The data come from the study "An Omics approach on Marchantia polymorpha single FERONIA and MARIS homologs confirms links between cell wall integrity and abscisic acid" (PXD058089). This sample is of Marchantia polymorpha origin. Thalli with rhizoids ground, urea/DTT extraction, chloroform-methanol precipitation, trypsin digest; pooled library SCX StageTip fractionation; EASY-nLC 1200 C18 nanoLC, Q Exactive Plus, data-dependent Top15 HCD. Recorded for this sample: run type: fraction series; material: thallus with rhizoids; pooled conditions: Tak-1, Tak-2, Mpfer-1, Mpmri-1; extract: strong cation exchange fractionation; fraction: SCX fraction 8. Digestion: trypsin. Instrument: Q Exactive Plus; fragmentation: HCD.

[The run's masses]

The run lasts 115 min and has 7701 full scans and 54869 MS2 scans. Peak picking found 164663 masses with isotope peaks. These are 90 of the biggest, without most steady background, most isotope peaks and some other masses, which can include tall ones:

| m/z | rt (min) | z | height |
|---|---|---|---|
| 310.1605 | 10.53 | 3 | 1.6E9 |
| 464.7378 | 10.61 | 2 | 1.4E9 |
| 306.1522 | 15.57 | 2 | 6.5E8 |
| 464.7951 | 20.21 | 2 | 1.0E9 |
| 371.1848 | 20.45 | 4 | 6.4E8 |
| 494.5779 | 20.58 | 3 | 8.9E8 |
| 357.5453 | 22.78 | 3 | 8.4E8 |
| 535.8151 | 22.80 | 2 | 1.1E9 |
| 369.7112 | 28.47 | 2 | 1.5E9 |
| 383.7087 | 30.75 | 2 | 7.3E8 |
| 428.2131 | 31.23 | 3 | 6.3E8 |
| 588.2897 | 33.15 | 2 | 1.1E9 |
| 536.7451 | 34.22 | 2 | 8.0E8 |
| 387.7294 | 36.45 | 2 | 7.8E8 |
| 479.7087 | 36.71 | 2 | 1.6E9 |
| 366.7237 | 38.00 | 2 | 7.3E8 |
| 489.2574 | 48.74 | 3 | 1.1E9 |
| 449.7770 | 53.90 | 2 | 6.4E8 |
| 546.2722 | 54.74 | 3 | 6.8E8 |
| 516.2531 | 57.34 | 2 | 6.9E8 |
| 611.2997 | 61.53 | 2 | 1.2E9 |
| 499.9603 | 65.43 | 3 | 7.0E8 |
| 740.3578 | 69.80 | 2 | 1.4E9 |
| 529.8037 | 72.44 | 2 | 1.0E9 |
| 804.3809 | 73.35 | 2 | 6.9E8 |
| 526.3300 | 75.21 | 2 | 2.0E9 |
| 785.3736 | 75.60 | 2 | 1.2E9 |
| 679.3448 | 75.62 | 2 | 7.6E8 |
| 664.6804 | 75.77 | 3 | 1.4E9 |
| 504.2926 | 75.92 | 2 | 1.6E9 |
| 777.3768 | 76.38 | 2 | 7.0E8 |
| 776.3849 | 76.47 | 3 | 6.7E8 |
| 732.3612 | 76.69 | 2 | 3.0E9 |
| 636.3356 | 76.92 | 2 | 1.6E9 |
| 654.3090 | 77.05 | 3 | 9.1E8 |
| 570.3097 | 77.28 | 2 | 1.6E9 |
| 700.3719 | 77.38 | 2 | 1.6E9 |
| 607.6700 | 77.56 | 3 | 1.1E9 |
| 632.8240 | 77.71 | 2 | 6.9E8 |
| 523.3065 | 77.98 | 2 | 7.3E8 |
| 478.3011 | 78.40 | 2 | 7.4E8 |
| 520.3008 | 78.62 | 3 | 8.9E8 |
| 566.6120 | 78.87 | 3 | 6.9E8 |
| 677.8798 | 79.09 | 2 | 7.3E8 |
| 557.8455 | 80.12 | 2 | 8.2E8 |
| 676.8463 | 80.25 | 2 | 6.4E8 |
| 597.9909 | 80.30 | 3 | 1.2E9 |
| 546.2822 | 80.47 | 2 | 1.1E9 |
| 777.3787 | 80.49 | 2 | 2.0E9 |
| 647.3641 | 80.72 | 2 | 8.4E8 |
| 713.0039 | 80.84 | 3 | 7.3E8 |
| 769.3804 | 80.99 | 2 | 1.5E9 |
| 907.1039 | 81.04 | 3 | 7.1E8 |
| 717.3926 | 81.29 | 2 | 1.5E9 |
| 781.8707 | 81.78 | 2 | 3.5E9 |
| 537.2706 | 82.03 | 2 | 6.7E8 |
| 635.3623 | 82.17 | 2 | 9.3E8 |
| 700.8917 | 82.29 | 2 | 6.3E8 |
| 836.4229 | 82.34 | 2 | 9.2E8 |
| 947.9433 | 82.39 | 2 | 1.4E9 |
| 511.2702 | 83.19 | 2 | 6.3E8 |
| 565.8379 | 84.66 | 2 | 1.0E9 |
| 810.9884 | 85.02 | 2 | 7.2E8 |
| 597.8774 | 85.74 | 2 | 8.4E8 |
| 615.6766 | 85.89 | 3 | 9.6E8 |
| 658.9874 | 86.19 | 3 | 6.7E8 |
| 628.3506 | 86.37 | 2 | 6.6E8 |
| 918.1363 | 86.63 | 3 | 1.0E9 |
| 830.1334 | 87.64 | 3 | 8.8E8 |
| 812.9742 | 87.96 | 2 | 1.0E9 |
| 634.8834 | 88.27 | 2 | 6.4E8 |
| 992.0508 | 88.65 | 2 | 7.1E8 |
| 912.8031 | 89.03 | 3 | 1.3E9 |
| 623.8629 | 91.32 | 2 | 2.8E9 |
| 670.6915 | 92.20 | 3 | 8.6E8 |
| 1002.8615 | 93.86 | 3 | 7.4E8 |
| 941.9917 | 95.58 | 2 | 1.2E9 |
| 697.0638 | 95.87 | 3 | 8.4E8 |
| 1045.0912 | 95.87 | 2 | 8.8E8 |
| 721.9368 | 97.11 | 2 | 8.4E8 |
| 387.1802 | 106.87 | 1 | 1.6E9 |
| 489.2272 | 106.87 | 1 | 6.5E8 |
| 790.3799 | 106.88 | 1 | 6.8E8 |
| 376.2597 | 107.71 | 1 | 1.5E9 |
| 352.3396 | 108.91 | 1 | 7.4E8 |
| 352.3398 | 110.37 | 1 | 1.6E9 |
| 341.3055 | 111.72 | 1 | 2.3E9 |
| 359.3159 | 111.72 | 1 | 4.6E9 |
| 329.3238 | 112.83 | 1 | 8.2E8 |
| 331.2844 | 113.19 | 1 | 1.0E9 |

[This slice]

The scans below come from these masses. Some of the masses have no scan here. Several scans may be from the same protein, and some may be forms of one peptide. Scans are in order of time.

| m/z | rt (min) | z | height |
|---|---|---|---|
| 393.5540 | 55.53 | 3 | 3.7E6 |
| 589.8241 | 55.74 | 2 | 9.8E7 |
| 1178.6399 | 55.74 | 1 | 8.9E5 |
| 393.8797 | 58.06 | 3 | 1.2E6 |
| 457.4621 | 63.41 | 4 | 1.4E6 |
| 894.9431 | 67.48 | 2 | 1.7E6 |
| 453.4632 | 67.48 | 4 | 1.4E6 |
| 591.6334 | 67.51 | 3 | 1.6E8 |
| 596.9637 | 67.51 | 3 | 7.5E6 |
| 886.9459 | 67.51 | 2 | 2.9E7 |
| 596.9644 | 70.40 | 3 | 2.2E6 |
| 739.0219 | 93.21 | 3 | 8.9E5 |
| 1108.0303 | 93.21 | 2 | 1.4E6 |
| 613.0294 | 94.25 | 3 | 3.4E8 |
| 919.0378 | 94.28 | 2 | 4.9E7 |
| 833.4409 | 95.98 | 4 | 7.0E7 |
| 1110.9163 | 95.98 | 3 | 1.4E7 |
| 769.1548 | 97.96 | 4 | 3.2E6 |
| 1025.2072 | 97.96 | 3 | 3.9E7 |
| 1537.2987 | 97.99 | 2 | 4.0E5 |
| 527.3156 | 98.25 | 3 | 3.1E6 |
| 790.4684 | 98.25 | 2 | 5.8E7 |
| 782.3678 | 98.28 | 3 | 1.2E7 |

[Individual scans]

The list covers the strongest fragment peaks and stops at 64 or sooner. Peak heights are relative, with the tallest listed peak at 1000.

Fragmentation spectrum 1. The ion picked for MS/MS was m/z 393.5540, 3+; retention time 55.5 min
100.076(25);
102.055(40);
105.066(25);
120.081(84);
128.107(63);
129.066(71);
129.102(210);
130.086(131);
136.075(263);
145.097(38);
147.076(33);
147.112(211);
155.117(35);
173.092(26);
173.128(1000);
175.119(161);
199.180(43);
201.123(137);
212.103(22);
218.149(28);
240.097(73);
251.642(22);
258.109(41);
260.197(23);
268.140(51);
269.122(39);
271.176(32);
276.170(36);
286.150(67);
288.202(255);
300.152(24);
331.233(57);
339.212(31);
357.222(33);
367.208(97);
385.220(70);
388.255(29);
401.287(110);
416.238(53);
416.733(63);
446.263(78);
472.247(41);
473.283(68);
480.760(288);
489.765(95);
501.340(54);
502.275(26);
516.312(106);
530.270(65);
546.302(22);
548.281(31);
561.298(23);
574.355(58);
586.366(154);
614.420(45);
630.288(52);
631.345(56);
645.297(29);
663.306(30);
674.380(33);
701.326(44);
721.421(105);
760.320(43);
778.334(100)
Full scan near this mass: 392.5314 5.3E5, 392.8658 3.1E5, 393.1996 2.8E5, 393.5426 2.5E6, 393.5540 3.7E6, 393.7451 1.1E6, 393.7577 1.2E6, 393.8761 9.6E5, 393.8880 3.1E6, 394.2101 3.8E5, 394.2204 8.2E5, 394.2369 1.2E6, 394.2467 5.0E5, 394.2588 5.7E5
Annotation:
147.11 → y1 +K
260.20 → y2 +L
331.23 → y3 +A
446.26 → y4 +D
574.36 → y5 +K
721.42 → y6 +F
489.77 → y8(2+) +EQ
546.30 → y9(2+) +I
201.12 → b2 +SI
129.10 → y1-H2O
130.09 → y1-NH3
416.24 → y7-H2O(2+)
416.73 → y7-NH3(2+)
480.76 → y8-H2O(2+)
173.13 → a2
240.10 → int. EQ-H2O
258.11 → int. EQ
276.17 → int. FK
102.06 → imm. E
120.08 → imm. F
Best candidate: SIEQFKDALK
How sure: confident, 99%
Other possibilities: none close
From: Phosphoglycerate kinase (AXG93_1543s1030, A0A176VXE6)

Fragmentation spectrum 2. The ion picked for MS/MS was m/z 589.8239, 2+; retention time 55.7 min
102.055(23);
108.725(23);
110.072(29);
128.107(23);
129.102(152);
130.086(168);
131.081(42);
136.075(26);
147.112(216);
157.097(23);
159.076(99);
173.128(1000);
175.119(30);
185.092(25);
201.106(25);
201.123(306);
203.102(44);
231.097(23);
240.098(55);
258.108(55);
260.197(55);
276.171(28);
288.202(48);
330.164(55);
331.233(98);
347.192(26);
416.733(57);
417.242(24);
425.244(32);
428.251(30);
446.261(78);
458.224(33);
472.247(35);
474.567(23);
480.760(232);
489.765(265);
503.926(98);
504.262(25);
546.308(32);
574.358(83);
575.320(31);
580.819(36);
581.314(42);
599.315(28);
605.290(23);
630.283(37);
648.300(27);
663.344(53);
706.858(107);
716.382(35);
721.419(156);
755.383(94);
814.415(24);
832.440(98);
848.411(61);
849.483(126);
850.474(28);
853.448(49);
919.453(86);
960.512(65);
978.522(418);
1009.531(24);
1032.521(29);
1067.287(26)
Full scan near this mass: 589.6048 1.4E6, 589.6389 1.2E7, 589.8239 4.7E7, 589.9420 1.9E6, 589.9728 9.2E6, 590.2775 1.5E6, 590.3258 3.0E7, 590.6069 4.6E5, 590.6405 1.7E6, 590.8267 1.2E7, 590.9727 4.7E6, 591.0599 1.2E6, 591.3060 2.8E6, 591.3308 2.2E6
The same neutral mass as scan 1, in a different charge state and at about the same time. The peaks in common include scan 1's y1, y2, y3, y4, y5, y6, y8(2+) and y9(2+).
Annotation:
147.11 → y1 +K
260.20 → y2 +L
331.23 → y3 +A
446.26 → y4 +D
574.36 → y5 +K
721.42 → y6 +F
849.48 → y7 +Q
425.24 → y7(2+)
978.52 → y8 +E
489.77 → y8(2+)
546.31 → y9(2+) +I
201.12 → b2 +SI
330.16 → b3 +E
458.22 → b4 +Q
605.29 → b5 +F
848.41 → b7 +KD
919.45 → b8 +A
129.10 → y1-H2O
130.09 → y1-NH3
428.25 → y4-H2O
416.73 → y7-NH3(2+)
960.51 → y8-H2O
480.76 → y8-H2O(2+)
173.13 → a2
580.82 → parent-H2O(2+)
581.31 → parent-NH3(2+)
240.10 → int. EQ-H2O
258.11 → int. EQ
276.17 → int. FK
102.06 → imm. E
Best candidate: SIEQFKDALK
How sure: confident, 99%
Other possibilities: none close
From: Phosphoglycerate kinase (AXG93_1543s1030, A0A176VXE6)

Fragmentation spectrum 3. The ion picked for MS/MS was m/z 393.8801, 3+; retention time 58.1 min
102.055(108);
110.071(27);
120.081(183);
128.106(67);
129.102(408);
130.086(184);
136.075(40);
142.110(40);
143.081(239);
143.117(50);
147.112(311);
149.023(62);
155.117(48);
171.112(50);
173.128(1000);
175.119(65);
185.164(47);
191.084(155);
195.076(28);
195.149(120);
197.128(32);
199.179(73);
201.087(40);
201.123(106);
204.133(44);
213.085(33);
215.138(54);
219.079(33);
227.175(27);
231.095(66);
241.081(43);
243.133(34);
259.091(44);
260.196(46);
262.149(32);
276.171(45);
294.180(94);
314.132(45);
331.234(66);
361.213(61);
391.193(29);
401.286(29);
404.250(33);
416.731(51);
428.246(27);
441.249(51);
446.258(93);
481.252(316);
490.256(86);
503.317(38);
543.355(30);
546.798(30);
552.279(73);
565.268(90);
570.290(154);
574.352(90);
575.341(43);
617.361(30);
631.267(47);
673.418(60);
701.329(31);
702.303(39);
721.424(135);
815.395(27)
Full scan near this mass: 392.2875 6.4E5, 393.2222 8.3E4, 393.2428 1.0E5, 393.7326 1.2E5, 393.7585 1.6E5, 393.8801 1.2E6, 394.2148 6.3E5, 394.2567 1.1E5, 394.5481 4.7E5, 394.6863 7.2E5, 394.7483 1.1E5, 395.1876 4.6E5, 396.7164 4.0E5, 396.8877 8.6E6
Against scan 1, this peptide measures about 0.98 Da heavier. Shared peaks include scan 1's b2, y1, y2, y3, y4, y5 and y6. Moved by the same mass, divided by the ion's charge: scan 1's y8(2+) to 490.26, y9(2+) to 546.80.
Annotation:
147.11 → y1 +K
260.20 → y2 +L
331.23 → y3 +A
446.26 → y4 +D
574.35 → y5 +K
721.42 → y6 +F
361.21 → y6(2+)
490.26 → y8(2+) +EQ[+0.9840]
546.80 → y9(2+) +I
201.12 → b2 +SI
129.10 → y1-H2O
130.09 → y1-NH3
428.25 → y4-H2O
416.73 → y7-H2O(2+)
481.25 → y8-H2O(2+)
173.13 → a2
215.14 → int. IE-CO
231.10 → int. EQ[+0.9840]-CO
241.08 → int. EQ[+0.9840]-H2O
243.13 → int. IE
259.09 → int. EQ[+0.9840]
276.17 → int. FK
391.19 → int. FKD
102.06 → imm. E
120.08 → imm. F
Best candidate: SIEQ[+0.9840]FKDALK
How sure: fairly confident, 95%
Other possibilities: none close
From: Phosphoglycerate kinase (AXG93_1543s1030, A0A176VXE6)

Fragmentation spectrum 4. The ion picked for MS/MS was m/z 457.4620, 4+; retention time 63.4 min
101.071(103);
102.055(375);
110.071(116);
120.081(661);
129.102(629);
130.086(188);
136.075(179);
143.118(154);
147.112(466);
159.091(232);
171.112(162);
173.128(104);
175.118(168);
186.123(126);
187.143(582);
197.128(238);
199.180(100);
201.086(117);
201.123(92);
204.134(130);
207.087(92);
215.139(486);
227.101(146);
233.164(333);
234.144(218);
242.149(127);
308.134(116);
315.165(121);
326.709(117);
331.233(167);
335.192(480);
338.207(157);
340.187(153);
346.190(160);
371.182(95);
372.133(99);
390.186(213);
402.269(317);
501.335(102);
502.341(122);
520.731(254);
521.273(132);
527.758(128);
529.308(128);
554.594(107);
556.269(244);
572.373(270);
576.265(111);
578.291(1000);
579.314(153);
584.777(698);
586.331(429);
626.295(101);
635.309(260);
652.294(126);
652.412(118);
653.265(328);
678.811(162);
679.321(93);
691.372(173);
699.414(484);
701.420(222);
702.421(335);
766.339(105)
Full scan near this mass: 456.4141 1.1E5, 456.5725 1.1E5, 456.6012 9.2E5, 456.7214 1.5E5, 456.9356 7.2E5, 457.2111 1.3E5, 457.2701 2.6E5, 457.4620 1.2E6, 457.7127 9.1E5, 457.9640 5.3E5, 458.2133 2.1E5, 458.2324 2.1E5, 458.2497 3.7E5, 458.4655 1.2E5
Annotation:
147.11 → y1 +K
204.13 → y2 +G
527.76 → y10(2+)
556.27 → y11(2+) +G
584.78 → y12(2+) +G
635.31 → y13(2+) +T
678.81 → y14(2+) +S
372.13 → b3 +M[+15.9949]SH
129.10 → y1-H2O
130.09 → y1-NH3
186.12 → y2-H2O
315.17 → y3-H2O
576.27 → y12-NH3(2+)
626.30 → y13-H2O(2+)
308.13 → b3-CH4SO
227.10 → b4-H2O(2+)
102.06 → imm. E
110.07 → imm. H
Best candidate: M[+15.9949]SHVSTGGGASLELLEGK, carrying a calcium ion in place of two protons (+37.947 Da) at an undetermined site
How sure: doubtful, 30%
Other possibilities: MSH[+15.9949]VSTGGGASLELLEGK plus a calcium ion in place of two protons (+37.947 Da), site not determined - doubtful, 10%
Localization is not certain.
From: Phosphoglycerate kinase (AXG93_1543s1030, A0A176VXE6), if the peptide is right

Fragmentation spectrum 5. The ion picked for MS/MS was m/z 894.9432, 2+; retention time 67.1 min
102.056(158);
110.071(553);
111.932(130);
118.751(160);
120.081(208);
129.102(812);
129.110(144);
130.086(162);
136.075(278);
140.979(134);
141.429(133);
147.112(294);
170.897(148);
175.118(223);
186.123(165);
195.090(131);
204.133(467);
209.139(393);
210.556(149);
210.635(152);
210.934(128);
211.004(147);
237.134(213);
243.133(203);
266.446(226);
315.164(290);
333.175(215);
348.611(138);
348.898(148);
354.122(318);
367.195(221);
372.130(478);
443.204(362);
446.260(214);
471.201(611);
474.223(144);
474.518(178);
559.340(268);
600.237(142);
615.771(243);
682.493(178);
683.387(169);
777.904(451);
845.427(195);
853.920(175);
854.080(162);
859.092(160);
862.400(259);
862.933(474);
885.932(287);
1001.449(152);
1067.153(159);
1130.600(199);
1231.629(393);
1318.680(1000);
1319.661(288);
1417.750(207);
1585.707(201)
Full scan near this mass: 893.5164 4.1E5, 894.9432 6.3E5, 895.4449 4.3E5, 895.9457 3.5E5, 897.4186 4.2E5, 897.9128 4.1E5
Annotation:
147.11 → y1 +K
204.13 → y2 +G
333.18 → y3 +E
446.26 → y4 +L
559.34 → y5 +L
1130.60 → y12
1318.68 → y14 +ST
1417.75 → y15 +V
777.90 → y16(2+) +H
372.13 → b3 +M[+15.9949]SH
471.20 → b4 +V
615.77 → b13(2+)
129.10 → y1-H2O
130.09 → y1-NH3
186.12 → y2-H2O
315.16 → y3-H2O
354.12 → b3-H2O
443.20 → a4
885.93 → parent-H2O(2+)
209.14 → int. HV-CO
237.13 → int. HV
243.13 → int. LE
102.06 → imm. E
110.07 → imm. H
Best candidate: M[+15.9949]SHVSTGGGASLELLEGK
How sure: confident, 99%
Other possibilities: none close
From: Phosphoglycerate kinase (AXG93_1543s1030, A0A176VXE6)

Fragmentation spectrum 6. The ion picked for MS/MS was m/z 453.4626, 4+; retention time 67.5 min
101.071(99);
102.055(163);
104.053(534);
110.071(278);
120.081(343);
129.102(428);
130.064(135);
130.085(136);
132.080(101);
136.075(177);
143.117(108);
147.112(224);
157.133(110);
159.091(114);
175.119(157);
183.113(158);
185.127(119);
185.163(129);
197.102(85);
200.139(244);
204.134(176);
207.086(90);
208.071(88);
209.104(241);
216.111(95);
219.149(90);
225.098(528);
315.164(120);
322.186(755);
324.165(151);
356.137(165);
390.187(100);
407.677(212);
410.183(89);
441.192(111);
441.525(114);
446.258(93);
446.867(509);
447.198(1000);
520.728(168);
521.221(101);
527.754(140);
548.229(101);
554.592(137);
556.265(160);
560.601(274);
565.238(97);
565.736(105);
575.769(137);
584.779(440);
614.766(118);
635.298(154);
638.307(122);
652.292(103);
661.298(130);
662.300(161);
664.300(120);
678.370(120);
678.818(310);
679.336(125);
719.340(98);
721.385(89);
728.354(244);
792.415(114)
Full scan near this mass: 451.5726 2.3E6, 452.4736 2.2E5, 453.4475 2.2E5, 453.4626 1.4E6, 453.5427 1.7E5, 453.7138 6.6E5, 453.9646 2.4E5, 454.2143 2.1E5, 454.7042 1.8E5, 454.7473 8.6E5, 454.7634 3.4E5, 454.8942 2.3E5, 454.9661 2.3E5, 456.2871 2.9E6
Against scan 5, this peptide measures about 21.95 Da heavier. The peaks in common include that scan's y1, y2 and y4.
Annotation:
147.11 → y1 +K
204.13 → y2 +G
446.26 → y4 +LE
527.75 → y10(2+)
556.27 → y11(2+) +G
584.78 → y12(2+) +G
635.30 → y13(2+) +T
678.82 → y14(2+) +S
728.35 → y15(2+) +V
560.60 → y17(3+) +SH
356.14 → b3 +MSH
407.68 → b9(2+)
129.10 → y1-H2O
130.09 → y1-NH3
315.16 → y3-H2O
575.77 → y12-H2O(2+)
719.34 → y15-H2O(2+)
324.17 → int. SHV
102.06 → imm. E
104.05 → imm. M
110.07 → imm. H
Best candidate: MSHVSTGGGASLELLEGK with a calcium ion in place of two protons (+37.947 Da); the site is not settled
How sure: fairly confident, 90%
Other possibilities: none close
From: Phosphoglycerate kinase (AXG93_1543s1030, A0A176VXE6)

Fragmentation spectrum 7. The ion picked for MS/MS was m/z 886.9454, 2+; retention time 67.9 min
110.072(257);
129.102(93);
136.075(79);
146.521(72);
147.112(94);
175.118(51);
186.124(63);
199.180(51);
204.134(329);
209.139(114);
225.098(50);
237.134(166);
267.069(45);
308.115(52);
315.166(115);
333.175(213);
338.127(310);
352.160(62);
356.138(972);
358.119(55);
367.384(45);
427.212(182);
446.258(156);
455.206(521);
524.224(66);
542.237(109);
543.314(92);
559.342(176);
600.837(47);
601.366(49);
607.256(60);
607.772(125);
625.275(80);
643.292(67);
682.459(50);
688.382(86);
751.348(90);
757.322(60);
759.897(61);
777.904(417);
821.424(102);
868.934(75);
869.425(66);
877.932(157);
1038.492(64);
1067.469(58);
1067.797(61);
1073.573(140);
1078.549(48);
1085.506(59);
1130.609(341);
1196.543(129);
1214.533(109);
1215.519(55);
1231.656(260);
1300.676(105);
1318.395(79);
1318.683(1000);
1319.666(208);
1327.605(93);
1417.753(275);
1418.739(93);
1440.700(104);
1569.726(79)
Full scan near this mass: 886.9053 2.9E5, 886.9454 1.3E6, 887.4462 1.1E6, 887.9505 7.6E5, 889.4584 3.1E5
Compared with scan 5, this peptide measures about 16.00 Da lighter. Recurring here: that scan's y2, y3, y4, y5, y12, y14, y15 and y16(2+). Shifted by that mass, divided by the ion's charge: scan 5's b3 to 356.14, b4 to 455.21, b13(2+) to 607.77.
Annotation:
147.11 → y1 +K
204.13 → y2 +G
333.18 → y3 +E
446.26 → y4 +L
559.34 → y5 +L
688.38 → y6 +E
1073.57 → y11
1130.61 → y12 +G
1231.66 → y13 +T
1318.68 → y14 +S
1417.75 → y15 +V
777.90 → y16(2+) +H
821.42 → y17(2+) +S
356.14 → b3 +MSH
455.21 → b4 +V
542.24 → b5 +S
643.29 → b6 +T
757.32 → b8 +GG
1085.51 → b12
1214.53 → b13 +E
607.77 → b13(2+)
1327.61 → b14 +L
1440.70 → b15 +L
1569.73 → b16 +E
129.10 → y1-H2O
186.12 → y2-H2O
315.17 → y3-H2O
1300.68 → y14-H2O
338.13 → b3-H2O
524.22 → b5-H2O
625.28 → b6-H2O
1196.54 → b13-H2O
427.21 → a4
877.93 → parent-H2O(2+)
209.14 → int. HV-CO
225.10 → int. SH
237.13 → int. HV
110.07 → imm. H
Best candidate: MSHVSTGGGASLELLEGK
How sure: confident, 99%
Other possibilities: none close
From: Phosphoglycerate kinase (AXG93_1543s1030, A0A176VXE6)

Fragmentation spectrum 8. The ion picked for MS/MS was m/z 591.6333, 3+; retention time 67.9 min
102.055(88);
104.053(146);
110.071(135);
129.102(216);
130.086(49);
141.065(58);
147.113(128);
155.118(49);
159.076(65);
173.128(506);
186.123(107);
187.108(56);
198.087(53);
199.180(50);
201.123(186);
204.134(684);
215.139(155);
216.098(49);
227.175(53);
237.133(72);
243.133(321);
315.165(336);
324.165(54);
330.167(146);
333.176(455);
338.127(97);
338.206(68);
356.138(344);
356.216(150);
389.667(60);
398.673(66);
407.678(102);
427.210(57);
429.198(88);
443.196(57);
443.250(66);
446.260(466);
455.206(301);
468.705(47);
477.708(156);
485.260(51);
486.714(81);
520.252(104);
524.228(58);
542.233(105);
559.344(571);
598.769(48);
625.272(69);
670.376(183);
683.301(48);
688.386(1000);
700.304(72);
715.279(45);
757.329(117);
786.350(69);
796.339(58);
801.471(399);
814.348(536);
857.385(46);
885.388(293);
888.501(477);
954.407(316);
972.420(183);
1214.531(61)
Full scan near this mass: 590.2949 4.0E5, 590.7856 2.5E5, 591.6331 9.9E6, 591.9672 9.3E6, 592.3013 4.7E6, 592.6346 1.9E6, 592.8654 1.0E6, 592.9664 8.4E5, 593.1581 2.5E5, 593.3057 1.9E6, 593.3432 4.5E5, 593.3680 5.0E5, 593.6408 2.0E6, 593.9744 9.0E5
The same neutral mass as scan 7, at another charge and at about the same time. Recurring here: that scan's b5, b8, y1, y2, y3, y4, y5 and y6.
Annotation:
147.11 → y1 +K
204.13 → y2 +G
333.18 → y3 +E
446.26 → y4 +L
559.34 → y5 +L
688.39 → y6 +E
801.47 → y7 +L
888.50 → y8 +S
356.14 → b3 +MSH
455.21 → b4 +V
542.23 → b5 +S
700.30 → b7 +TG
757.33 → b8 +G
814.35 → b9 +G
407.68 → b9(2+)
885.39 → b10 +A
443.20 → b10(2+)
972.42 → b11 +S
486.71 → b11(2+)
129.10 → y1-H2O
130.09 → y1-NH3
186.12 → y2-H2O
187.11 → y2-NH3
315.17 → y3-H2O
670.38 → y6-H2O
338.13 → b3-H2O
524.23 → b5-H2O
625.27 → b6-H2O
796.34 → b9-H2O
398.67 → b9-H2O(2+)
954.41 → b11-H2O
477.71 → b11-H2O(2+)
598.77 → b13-H2O(2+)
427.21 → a4
786.35 → a9
141.07 → int. TG-H2O
159.08 → int. TG
173.13 → int. SL-CO
198.09 → int. TGG-H2O
199.18 → int. LL-CO
201.12 → int. SL
215.14 → int. LE-CO
216.10 → int. TGG
227.18 → int. LL
237.13 → int. HV
243.13 → int. LE
324.17 → int. SHV
330.17 → int. SLE
338.21 → int. LEL-H2O
356.22 → int. LEL
443.25 → int. SLEL
485.26 → int. ELLE
102.06 → imm. E
104.05 → imm. M
110.07 → imm. H
Best candidate: MSHVSTGGGASLELLEGK
How sure: confident, 99%
Other possibilities: none close
From: Phosphoglycerate kinase (AXG93_1543s1030, A0A176VXE6)

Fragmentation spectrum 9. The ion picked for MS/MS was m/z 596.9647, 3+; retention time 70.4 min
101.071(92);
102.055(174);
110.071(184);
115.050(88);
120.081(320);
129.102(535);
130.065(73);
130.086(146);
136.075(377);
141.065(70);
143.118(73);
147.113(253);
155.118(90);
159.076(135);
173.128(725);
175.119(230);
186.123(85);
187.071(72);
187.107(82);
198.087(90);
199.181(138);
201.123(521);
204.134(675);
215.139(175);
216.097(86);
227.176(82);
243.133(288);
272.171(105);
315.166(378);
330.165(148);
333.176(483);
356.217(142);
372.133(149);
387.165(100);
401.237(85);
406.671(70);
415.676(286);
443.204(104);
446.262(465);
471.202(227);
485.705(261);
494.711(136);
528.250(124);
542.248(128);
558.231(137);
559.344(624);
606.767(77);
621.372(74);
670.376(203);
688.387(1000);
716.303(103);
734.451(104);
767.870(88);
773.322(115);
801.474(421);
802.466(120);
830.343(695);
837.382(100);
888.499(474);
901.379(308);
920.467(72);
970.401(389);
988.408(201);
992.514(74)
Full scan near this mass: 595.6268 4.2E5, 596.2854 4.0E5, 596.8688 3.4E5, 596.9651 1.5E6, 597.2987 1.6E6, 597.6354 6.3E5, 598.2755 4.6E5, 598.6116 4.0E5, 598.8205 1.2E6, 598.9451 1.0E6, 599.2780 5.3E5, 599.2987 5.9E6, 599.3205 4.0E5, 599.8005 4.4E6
The same neutral mass as scan 5, at another charge, but 3 min later. Shared peaks include scan 5's b3, b4, y1, y2, y3, y4 and y5.
Annotation:
147.11 → y1 +K
204.13 → y2 +G
333.18 → y3 +E
446.26 → y4 +L
559.34 → y5 +L
688.39 → y6 +E
801.47 → y7 +L
401.24 → y7(2+)
888.50 → y8 +S
372.13 → b3 +M[+15.9949]SH
471.20 → b4 +V
558.23 → b5 +S
716.30 → b7 +TG
773.32 → b8 +G
387.17 → b8(2+)
830.34 → b9 +G
415.68 → b9(2+)
901.38 → b10 +A
988.41 → b11 +S
494.71 → b11(2+)
129.10 → y1-H2O
130.09 → y1-NH3
186.12 → y2-H2O
187.11 → y2-NH3
315.17 → y3-H2O
670.38 → y6-H2O
406.67 → b9-H2O(2+)
837.38 → b10-CH4SO
970.40 → b11-H2O
485.71 → b11-H2O(2+)
542.25 → b12-H2O(2+)
606.77 → b13-H2O(2+)
443.20 → a4
115.05 → int. GG
141.07 → int. TG-H2O
159.08 → int. TG
173.13 → int. SL-CO
187.07 → int. EG
198.09 → int. TGG-H2O
199.18 → int. LL-CO
201.12 → int. SL
215.14 → int. LE-CO
216.10 → int. TGG
227.18 → int. LL
243.13 → int. LE
330.17 → int. SLE
356.22 → int. LEL
102.06 → imm. E
110.07 → imm. H
Best candidate: M[+15.9949]SHVSTGGGASLELLEGK
How sure: confident, 99%
Other possibilities: none close
From: Phosphoglycerate kinase (AXG93_1543s1030, A0A176VXE6)

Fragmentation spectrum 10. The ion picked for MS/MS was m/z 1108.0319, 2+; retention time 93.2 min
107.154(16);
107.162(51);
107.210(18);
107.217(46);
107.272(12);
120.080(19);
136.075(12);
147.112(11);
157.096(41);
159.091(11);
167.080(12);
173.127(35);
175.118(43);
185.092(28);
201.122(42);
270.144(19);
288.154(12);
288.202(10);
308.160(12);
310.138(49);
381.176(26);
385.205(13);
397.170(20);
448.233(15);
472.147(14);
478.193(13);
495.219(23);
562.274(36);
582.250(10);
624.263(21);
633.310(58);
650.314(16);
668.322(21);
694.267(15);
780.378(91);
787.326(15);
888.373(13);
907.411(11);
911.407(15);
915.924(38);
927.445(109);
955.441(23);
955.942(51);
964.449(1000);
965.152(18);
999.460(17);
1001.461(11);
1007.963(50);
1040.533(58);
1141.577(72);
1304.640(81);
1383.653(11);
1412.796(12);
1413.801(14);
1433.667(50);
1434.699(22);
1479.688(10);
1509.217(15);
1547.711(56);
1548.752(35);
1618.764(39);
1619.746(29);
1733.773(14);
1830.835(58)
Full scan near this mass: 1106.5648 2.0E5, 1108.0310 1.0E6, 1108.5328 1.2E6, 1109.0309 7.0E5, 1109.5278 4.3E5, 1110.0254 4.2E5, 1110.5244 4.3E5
Annotation:
175.12 → y1 +R
288.20 → y2 +L
448.23 → y3 +C[+57.0215]
562.27 → y4 +N
633.31 → y5 +A
780.38 → y6 +F
927.45 → y7 +F
1040.53 → y8 +L
1141.58 → y9 +T
1304.64 → y10 +Y
1433.67 → y11 +E
1547.71 → y12 +N
1618.76 → y13 +A
1733.77 → y14 +D
1830.84 → y15 +P
915.92 → y15(2+)
964.45 → y16(2+) +P
1007.96 → y17(2+) +S
201.12 → b2 +SL
288.15 → b3 +S
385.21 → b4 +P
668.32 → b7 +PDA
911.41 → b9 +NE
907.41 → y15-NH3(2+)
955.44 → y16-H2O(2+)
955.94 → y16-NH3(2+)
999.46 → y17-NH3(2+)
270.14 → b3-H2O
650.31 → b7-H2O
173.13 → a2
157.10 → int. SP-CO
167.08 → int. SP-H2O
185.09 → int. SP
310.14 → int. PPD
381.18 → int. PPDA
397.17 → int. SPPD
478.19 → int. ANEY
495.22 → int. PPDAN
624.26 → int. PPDANE
120.08 → imm. F
136.08 → imm. Y
Best candidate: SLSPPDANEYTLFFANC[+57.0215]LR
How sure: confident, 99%
Other possibilities: none close
From: Protein GPR107 (AXG93_1838s1160, A0A176WI25)

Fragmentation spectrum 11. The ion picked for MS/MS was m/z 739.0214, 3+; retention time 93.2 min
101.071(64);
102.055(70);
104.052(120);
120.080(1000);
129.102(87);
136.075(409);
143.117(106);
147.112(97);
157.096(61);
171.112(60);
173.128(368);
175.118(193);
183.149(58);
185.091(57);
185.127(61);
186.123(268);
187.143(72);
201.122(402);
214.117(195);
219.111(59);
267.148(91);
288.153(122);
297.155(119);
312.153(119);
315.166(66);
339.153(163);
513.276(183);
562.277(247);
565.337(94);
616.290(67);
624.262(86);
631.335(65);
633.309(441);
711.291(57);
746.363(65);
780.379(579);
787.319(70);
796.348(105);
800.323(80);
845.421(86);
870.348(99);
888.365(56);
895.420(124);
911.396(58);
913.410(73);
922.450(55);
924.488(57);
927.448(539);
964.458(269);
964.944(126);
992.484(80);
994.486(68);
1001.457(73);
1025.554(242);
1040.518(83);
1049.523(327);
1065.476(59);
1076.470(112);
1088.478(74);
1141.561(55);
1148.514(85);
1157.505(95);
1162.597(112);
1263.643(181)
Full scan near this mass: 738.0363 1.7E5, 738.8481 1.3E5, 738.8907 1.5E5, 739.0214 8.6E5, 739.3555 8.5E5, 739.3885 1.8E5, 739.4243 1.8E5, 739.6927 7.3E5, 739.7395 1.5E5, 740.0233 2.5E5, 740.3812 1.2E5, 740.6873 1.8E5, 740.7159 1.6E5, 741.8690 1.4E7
The same neutral mass as scan 10, in a different charge state and at about the same time. The peaks in common include scan 10's y1, y4, y5, y6, y7, y8, y9 and y16(2+).
Annotation:
175.12 → y1 +R
562.28 → y4 +NC[+57.0215]L
633.31 → y5 +A
780.38 → y6 +F
927.45 → y7 +F
1040.52 → y8 +L
1141.56 → y9 +T
964.46 → y16(2+)
201.12 → b2 +SL
288.15 → b3 +S
911.40 → b9
616.29 → y5-NH3
1157.51 → b11-H2O
173.13 → a2
157.10 → int. SP-CO
185.09 → int. SP
219.11 → int. FA
624.26 → int. PPDANE
102.06 → imm. E
120.08 → imm. F
136.08 → imm. Y
Best candidate: SLSPPDANEYTLFFANC[+57.0215]LR
How sure: confident, 99%
Other possibilities: none close
From: Protein GPR107 (AXG93_1838s1160, A0A176WI25)

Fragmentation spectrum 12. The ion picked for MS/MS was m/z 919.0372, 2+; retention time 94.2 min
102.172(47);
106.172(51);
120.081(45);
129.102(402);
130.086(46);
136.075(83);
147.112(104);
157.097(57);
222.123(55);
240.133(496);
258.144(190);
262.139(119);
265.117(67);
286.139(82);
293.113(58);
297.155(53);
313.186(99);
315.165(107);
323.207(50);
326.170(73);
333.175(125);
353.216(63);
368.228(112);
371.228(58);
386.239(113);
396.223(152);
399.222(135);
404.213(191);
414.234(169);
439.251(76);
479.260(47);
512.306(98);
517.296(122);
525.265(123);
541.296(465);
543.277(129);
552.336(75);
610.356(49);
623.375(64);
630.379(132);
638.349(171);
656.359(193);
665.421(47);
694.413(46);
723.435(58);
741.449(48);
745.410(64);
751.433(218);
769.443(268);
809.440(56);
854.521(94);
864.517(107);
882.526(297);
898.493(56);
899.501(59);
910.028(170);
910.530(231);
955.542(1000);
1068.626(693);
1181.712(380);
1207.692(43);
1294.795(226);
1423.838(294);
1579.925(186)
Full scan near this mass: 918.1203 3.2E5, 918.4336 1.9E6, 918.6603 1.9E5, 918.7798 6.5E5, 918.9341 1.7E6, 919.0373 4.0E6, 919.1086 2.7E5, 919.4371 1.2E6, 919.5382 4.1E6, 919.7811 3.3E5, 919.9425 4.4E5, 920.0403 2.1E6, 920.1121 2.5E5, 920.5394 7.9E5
Annotation:
147.11 → y1 +K
262.14 → y2 +D
333.18 → y3 +A
404.21 → y4 +A
517.30 → y5 +L
630.38 → y6 +I
745.41 → y7 +D
955.54 → y9 +PI
1068.63 → y10 +L
1181.71 → y11 +I
1294.80 → y12 +L
1423.84 → y13 +E
1579.93 → y15 +GV
854.52 → y16(2+) +K
258.14 → b2 +EK
315.17 → b3 +G
414.23 → b4 +V
543.28 → b5 +E
656.36 → b6 +L
769.44 → b7 +I
882.53 → b8 +L
1207.69 → b11 +PID
129.10 → y1-H2O
130.09 → y1-NH3
240.13 → b2-H2O
297.16 → b3-H2O
396.22 → b4-H2O
525.27 → b5-H2O
638.35 → b6-H2O
751.43 → b7-H2O
864.52 → b8-H2O
386.24 → a4
741.45 → a7
910.03 → parent-H2O(2+)
910.53 → parent-NH3(2+)
157.10 → int. GV
286.14 → int. GVE
326.17 → int. PID
399.22 → int. GVEL
439.25 → int. LPID
552.34 → int. PIDIL
623.38 → int. PIDILA
Best candidate: EKGVELILPIDILAADK
How sure: confident, 99%
Other possibilities: none close
From: Phosphoglycerate kinase (AXG93_1543s1030, A0A176VXE6)

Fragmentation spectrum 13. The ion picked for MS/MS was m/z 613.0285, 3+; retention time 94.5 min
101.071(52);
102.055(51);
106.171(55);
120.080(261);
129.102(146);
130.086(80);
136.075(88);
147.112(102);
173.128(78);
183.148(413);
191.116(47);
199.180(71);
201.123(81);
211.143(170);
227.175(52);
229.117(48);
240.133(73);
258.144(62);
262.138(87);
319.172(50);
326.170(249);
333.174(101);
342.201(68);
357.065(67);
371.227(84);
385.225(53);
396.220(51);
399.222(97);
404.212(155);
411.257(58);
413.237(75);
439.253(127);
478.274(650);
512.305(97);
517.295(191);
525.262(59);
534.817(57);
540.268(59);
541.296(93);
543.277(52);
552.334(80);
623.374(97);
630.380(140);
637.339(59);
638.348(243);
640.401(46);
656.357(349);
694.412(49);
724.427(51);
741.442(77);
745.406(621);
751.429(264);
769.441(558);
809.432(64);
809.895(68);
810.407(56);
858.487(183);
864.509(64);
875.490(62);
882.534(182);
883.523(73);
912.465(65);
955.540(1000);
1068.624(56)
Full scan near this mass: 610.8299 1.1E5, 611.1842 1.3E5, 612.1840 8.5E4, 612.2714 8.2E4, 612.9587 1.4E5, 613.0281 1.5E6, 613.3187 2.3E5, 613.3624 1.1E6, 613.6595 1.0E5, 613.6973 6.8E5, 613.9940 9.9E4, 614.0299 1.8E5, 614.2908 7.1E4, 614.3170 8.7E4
Same neutral mass as scan 12, at another charge and at about the same time. Shared peaks include that scan's y2, y3, y4, y5, y6, y7, y9 and y10.
Annotation:
147.11 → y1 +K
262.14 → y2 +D
333.17 → y3 +A
404.21 → y4 +A
517.30 → y5 +L
630.38 → y6 +I
745.41 → y7 +D
858.49 → y8 +I
955.54 → y9 +P
478.27 → y9(2+)
1068.62 → y10 +L
534.82 → y10(2+)
258.14 → b2 +EK
543.28 → b5 +GVE
656.36 → b6 +L
769.44 → b7 +I
385.23 → b7(2+)
882.53 → b8 +L
129.10 → y1-H2O
130.09 → y1-NH3
240.13 → b2-H2O
396.22 → b4-H2O
525.26 → b5-H2O
638.35 → b6-H2O
751.43 → b7-H2O
864.51 → b8-H2O
102.06 → a1
741.44 → a7
183.15 → int. LP-CO
199.18 → int. LI-CO
201.12 → int. VE-CO
211.14 → int. LP
227.18 → int. LI
229.12 → int. VE
326.17 → int. PID
342.20 → int. VEL
399.22 → int. GVEL
413.24 → int. DILA
439.25 → int. LPID
552.33 → int. PIDIL
623.37 → int. PIDILA
Best candidate: EKGVELILPIDILAADK
How sure: confident, 99%
Other possibilities: none close
From: Phosphoglycerate kinase (AXG93_1543s1030, A0A176VXE6)

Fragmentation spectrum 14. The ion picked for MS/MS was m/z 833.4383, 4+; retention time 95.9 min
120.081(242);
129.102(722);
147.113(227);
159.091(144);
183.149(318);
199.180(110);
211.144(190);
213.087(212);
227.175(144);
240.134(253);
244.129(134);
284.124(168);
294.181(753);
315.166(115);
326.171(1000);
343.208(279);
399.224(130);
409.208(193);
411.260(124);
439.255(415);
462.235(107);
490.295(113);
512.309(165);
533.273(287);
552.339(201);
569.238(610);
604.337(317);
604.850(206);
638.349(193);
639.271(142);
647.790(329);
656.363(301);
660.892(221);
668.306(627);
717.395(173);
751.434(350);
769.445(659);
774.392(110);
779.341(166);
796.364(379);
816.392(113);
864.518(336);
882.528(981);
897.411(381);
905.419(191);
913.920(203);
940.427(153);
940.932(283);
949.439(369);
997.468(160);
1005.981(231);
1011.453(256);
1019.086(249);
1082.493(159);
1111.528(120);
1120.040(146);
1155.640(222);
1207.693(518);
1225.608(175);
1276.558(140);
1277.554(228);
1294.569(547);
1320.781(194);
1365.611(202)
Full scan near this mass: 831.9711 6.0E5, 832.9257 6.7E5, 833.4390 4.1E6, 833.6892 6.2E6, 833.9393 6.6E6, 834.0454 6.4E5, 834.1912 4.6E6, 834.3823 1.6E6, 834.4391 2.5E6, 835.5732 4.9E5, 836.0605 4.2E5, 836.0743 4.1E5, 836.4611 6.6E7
Against scan 13, the neutral mass is about 1493.66 Da heavier. The peaks in common include scan 13's b6, b7, b8 and y1.
Annotation:
147.11 → y1 +K
294.18 → y2 +F
409.21 → y3 +D
569.24 → y4 +C[+57.0215]
668.31 → y5 +V
796.36 → y6 +Q
897.41 → y7 +T
1011.45 → y8 +N
1082.49 → y9 +A
1294.57 → y11 +PD
647.79 → y11(2+)
1365.61 → y12 +A
913.92 → y16(2+)
949.44 → y17(2+) +A
1005.98 → y18(2+) +L
1120.04 → y20(2+) +DI
315.17 → b3 +EKG
656.36 → b6 +VEL
769.45 → b7 +I
882.53 → b8 +L
490.30 → b9(2+) +P
1207.69 → b11 +ID
1320.78 → b12 +I
660.89 → b12(2+)
1019.09 → b19(2+)
129.10 → y1-H2O
779.34 → y6-NH3
1276.56 → y11-H2O
1277.55 → y11-NH3
639.27 → y11-NH3(2+)
940.43 → y17-H2O(2+)
940.93 → y17-NH3(2+)
997.47 → y18-NH3(2+)
1111.53 → y20-NH3(2+)
240.13 → b2-H2O
638.35 → b6-H2O
751.43 → b7-H2O
864.52 → b8-H2O
183.15 → int. LP-CO
199.18 → int. LI-CO
211.14 → int. LP
213.09 → int. PD
227.18 → int. LI
244.13 → int. DK
284.12 → int. APD
326.17 → int. PID
399.22 → int. GVEL
439.26 → int. LPID
462.24 → int. ADKF
552.34 → int. PIDIL
120.08 → imm. F
Best candidate: EKGVELILPIDILAADKFAPDANTQVC[+57.0215]DFK
How sure: confident, 99%
Other possibilities: none close
From: Phosphoglycerate kinase (AXG93_1543s1030, A0A176VXE6)

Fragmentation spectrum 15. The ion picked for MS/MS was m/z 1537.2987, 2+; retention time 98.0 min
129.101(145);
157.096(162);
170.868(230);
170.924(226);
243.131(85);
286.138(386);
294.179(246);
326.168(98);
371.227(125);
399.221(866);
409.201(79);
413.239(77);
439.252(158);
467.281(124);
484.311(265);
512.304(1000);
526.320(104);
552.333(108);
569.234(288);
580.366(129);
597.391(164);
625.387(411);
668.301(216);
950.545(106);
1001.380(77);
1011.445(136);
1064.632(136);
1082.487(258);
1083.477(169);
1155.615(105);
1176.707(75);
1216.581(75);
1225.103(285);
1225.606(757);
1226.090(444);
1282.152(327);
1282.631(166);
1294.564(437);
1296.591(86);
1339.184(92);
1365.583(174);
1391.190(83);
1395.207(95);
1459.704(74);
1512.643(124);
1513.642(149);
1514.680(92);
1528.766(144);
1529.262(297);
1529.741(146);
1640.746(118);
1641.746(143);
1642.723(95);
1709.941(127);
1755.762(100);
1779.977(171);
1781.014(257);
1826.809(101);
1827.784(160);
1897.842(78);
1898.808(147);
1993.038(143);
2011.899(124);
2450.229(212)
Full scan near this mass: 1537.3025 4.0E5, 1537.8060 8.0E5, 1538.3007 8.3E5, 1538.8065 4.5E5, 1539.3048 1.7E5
Compared with scan 14, the neutral mass is about 257.14 Da lighter. Recurring here: that scan's y2, y3, y4, y5, y8, y9, y11 and y12. Moved by the same mass: that scan's b6 to 399.22 (b4 here), b7 to 512.30 (b5 here), b8 to 625.39 (b6 here), b11 to 950.55 (b9 here).
Annotation:
294.18 → y2 +FK
409.20 → y3 +D
569.23 → y4 +C[+57.0215]
668.30 → y5 +V
1011.45 → y8 +NTQ
1082.49 → y9 +A
1294.56 → y11 +PD
1365.58 → y12 +A
1512.64 → y13 +F
1640.75 → y14 +K
1755.76 → y15 +D
1826.81 → y16 +A
1897.84 → y17 +A
1225.10 → y22(2+)
157.10 → b2 +GV
286.14 → b3 +E
399.22 → b4 +L
512.30 → b5 +I
625.39 → b6 +L
950.55 → b9 +PID
1176.71 → b11 +IL
1216.58 → y22-NH3(2+)
129.10 → a2
371.23 → a4
484.31 → a5
597.39 → a6
1528.77 → parent-NH3(2+)
243.13 → int. EL
326.17 → int. PID
413.24 → int. DILA
439.25 → int. LPID
552.33 → int. PIDIL
1225.61 → y22(2+) 13C
1513.64 → y13 13C
1529.26 → parent-NH3(2+) 13C
1641.75 → y14 13C
Best candidate: GVELILPIDILAADKFAPDANTQVC[+57.0215]DFK
How sure: confident, 99%
Other possibilities: none close
From: Phosphoglycerate kinase (AXG93_1543s1030, A0A176VXE6)

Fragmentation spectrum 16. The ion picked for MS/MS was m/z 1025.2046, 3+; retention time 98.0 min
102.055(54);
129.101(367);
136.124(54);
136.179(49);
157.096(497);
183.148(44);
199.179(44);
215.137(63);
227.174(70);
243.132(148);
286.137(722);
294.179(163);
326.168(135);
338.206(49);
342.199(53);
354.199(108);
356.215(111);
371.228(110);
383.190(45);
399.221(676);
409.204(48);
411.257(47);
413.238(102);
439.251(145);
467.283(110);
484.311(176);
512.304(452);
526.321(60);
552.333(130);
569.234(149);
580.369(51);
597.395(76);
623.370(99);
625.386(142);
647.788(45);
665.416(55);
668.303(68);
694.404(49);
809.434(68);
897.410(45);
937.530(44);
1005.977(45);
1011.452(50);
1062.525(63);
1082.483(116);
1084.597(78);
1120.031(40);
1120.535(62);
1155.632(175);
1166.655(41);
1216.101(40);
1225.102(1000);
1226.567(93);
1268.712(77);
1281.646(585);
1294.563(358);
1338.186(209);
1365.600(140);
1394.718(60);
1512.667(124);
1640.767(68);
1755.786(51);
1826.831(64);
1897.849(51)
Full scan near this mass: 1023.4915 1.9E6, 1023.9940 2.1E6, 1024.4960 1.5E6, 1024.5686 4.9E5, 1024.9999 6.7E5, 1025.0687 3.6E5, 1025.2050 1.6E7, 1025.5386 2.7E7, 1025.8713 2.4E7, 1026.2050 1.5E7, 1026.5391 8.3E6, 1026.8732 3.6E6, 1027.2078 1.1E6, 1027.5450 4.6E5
The same neutral mass as scan 15, at another charge and at about the same time. Recurring here: that scan's y11, y12, y13, y14, y15, y16, y17 and y22(2+).
Annotation:
294.18 → y2 +FK
409.20 → y3 +D
569.23 → y4 +C[+57.0215]
668.30 → y5 +V
897.41 → y7 +TQ
1011.45 → y8 +N
1082.48 → y9 +A
1294.56 → y11 +PD
647.79 → y11(2+)
1365.60 → y12 +A
1512.67 → y13 +F
1640.77 → y14 +K
1755.79 → y15 +D
1826.83 → y16 +A
1897.85 → y17 +A
1005.98 → y18(2+) +L
1062.53 → y19(2+) +I
1120.03 → y20(2+) +D
1225.10 → y22(2+) +PI
1281.65 → y23(2+) +L
1338.19 → y24(2+) +I
1394.72 → y25(2+) +L
157.10 → b2 +GV
286.14 → b3 +E
399.22 → b4 +L
512.30 → b5 +I
625.39 → b6 +L
1216.10 → y22-H2O(2+)
129.10 → a2
371.23 → a4
484.31 → a5
597.40 → a6
199.18 → int. LI-CO
215.14 → int. EL-CO
227.17 → int. LI
243.13 → int. EL
326.17 → int. PID
338.21 → int. ELI-H2O
342.20 → int. VEL
356.22 → int. ELI
413.24 → int. DILA
439.25 → int. LPID
552.33 → int. PIDIL
623.37 → int. PIDILA
102.06 → imm. E
1120.54 → y20(2+) 13C
Best candidate: GVELILPIDILAADKFAPDANTQVC[+57.0215]DFK
How sure: confident, 99%
Other possibilities: none close
From: Phosphoglycerate kinase (AXG93_1543s1030, A0A176VXE6)

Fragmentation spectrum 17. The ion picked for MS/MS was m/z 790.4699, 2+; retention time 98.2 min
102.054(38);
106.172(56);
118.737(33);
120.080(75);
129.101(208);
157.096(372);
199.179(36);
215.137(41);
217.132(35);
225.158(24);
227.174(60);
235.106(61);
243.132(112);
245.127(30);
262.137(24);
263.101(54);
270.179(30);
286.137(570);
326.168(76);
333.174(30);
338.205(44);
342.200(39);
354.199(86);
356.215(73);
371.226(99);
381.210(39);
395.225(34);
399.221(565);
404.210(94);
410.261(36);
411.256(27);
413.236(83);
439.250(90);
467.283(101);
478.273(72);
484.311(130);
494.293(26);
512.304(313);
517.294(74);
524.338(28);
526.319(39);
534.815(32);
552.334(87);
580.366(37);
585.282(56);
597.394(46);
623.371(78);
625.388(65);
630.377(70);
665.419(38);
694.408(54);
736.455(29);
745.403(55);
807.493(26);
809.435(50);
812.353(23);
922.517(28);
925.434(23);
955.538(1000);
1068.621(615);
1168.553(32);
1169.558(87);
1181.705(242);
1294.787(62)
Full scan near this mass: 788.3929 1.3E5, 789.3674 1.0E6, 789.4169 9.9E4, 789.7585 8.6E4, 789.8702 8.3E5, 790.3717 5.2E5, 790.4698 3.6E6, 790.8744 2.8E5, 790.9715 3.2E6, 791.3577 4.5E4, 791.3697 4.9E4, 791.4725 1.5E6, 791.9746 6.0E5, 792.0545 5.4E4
Compared with scan 12, this peptide measures about 257.13 Da lighter. Shared peaks include that scan's y4, y5, y6, y7, y9, y10, y11 and y12. Moved by the same mass: that scan's b4 to 157.10 (b2 here), b5 to 286.14 (b3 here), b6 to 399.22 (b4 here), b7 to 512.30 (b5 here), b8 to 625.39 (b6 here).
Annotation:
262.14 → y2 +DK
333.17 → y3 +A
404.21 → y4 +A
517.29 → y5 +L
630.38 → y6 +I
745.40 → y7 +D
955.54 → y9 +PI
478.27 → y9(2+)
1068.62 → y10 +L
534.82 → y10(2+)
1181.71 → y11 +I
1294.79 → y12 +L
157.10 → b2 +GV
286.14 → b3 +E
399.22 → b4 +L
512.30 → b5 +I
625.39 → b6 +L
381.21 → b4-H2O
494.29 → b5-H2O
129.10 → a2
371.23 → a4
484.31 → a5
597.39 → a6
199.18 → int. LI-CO
215.14 → int. EL-CO
227.17 → int. LI
243.13 → int. EL
326.17 → int. PID
338.21 → int. ELI-H2O
342.20 → int. VEL
356.22 → int. ELI
413.24 → int. DILA
439.25 → int. LPID
552.33 → int. PIDIL
623.37 → int. PIDILA
102.05 → imm. E
Best candidate: GVELILPIDILAADK
How sure: confident, 99%
Other possibilities: none close
From: Phosphoglycerate kinase (AXG93_1543s1030, A0A176VXE6)

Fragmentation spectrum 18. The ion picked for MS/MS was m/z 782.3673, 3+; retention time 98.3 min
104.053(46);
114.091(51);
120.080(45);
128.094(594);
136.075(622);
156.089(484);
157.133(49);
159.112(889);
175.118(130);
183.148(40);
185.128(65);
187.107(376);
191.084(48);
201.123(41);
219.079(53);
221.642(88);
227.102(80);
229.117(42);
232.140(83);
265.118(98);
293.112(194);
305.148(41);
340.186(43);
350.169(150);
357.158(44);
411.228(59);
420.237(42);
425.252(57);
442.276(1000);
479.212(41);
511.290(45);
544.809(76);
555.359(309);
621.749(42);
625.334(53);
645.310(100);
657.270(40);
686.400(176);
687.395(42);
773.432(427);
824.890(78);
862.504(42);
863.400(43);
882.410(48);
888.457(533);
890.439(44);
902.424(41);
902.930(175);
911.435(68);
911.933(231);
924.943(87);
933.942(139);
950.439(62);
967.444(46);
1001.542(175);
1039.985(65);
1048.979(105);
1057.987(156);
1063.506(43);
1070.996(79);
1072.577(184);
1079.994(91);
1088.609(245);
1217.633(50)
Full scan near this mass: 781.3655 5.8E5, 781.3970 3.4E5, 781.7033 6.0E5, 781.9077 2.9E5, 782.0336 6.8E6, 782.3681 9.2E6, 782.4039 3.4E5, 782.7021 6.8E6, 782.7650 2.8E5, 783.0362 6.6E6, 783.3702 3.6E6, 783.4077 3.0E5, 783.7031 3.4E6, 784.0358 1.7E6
Annotation: no assignments
Best candidate: unassigned

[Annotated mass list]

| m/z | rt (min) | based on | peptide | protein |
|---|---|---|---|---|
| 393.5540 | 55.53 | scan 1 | SIEQFKDALK | Phosphoglycerate kinase (A0A176VXE6) |
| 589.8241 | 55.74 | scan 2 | SIEQFKDALK | Phosphoglycerate kinase (A0A176VXE6) |
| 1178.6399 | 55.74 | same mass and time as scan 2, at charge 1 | SIEQFKDALK | Phosphoglycerate kinase (A0A176VXE6) |
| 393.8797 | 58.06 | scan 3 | SIEQ[+0.9840]FKDALK | Phosphoglycerate kinase (A0A176VXE6) |
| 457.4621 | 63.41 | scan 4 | M[+15.9949]SHVSTGGGASLELLEGK with a calcium ion in place of two protons (+37.947 Da) (unlocalised) (only a guess) | Phosphoglycerate kinase (A0A176VXE6), if the peptide is right |
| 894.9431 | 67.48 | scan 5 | M[+15.9949]SHVSTGGGASLELLEGK | Phosphoglycerate kinase (A0A176VXE6) |
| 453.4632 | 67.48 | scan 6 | MSHVSTGGGASLELLEGK + a calcium ion in place of two protons (+37.947 Da) (site open) | Phosphoglycerate kinase (A0A176VXE6) |
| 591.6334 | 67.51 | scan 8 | MSHVSTGGGASLELLEGK | Phosphoglycerate kinase (A0A176VXE6) |
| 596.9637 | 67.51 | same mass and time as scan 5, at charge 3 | M[+15.9949]SHVSTGGGASLELLEGK | Phosphoglycerate kinase (A0A176VXE6) |
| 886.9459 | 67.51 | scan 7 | MSHVSTGGGASLELLEGK | Phosphoglycerate kinase (A0A176VXE6) |
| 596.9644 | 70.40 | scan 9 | M[+15.9949]SHVSTGGGASLELLEGK | Phosphoglycerate kinase (A0A176VXE6) |
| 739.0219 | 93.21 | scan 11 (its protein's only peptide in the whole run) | SLSPPDANEYTLFFANC[+57.0215]LR | Protein GPR107 (A0A176WI25) (rests on one peptide) |
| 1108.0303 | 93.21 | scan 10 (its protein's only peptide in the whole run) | SLSPPDANEYTLFFANC[+57.0215]LR | Protein GPR107 (A0A176WI25) (rests on one peptide) |
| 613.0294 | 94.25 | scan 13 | EKGVELILPIDILAADK | Phosphoglycerate kinase (A0A176VXE6) |
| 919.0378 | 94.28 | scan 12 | EKGVELILPIDILAADK | Phosphoglycerate kinase (A0A176VXE6) |
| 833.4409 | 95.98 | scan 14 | EKGVELILPIDILAADKFAPDANTQVC[+57.0215]DFK | Phosphoglycerate kinase (A0A176VXE6) |
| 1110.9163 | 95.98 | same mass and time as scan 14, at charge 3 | EKGVELILPIDILAADKFAPDANTQVC[+57.0215]DFK | Phosphoglycerate kinase (A0A176VXE6) |
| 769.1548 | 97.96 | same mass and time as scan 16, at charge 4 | GVELILPIDILAADKFAPDANTQVC[+57.0215]DFK | Phosphoglycerate kinase (A0A176VXE6) |
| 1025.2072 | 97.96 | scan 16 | GVELILPIDILAADKFAPDANTQVC[+57.0215]DFK | Phosphoglycerate kinase (A0A176VXE6) |
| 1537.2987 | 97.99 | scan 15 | GVELILPIDILAADKFAPDANTQVC[+57.0215]DFK | Phosphoglycerate kinase (A0A176VXE6) |
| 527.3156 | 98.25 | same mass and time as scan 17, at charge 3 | GVELILPIDILAADK | Phosphoglycerate kinase (A0A176VXE6) |
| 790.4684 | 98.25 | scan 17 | GVELILPIDILAADK | Phosphoglycerate kinase (A0A176VXE6) |
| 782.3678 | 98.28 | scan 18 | unknown | - |

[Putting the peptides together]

- Scans 1, 2, 3, 5, 6, 7, 8, 9, 12, 13, 14, 15, 16 and 17: 6 peptides of Phosphoglycerate kinase (AXG93_1543s1030, A0A176VXE6). These scans cover residues 357-386, 401-410 and 470-487 of its 502 residues. Scan 4 may belong here too.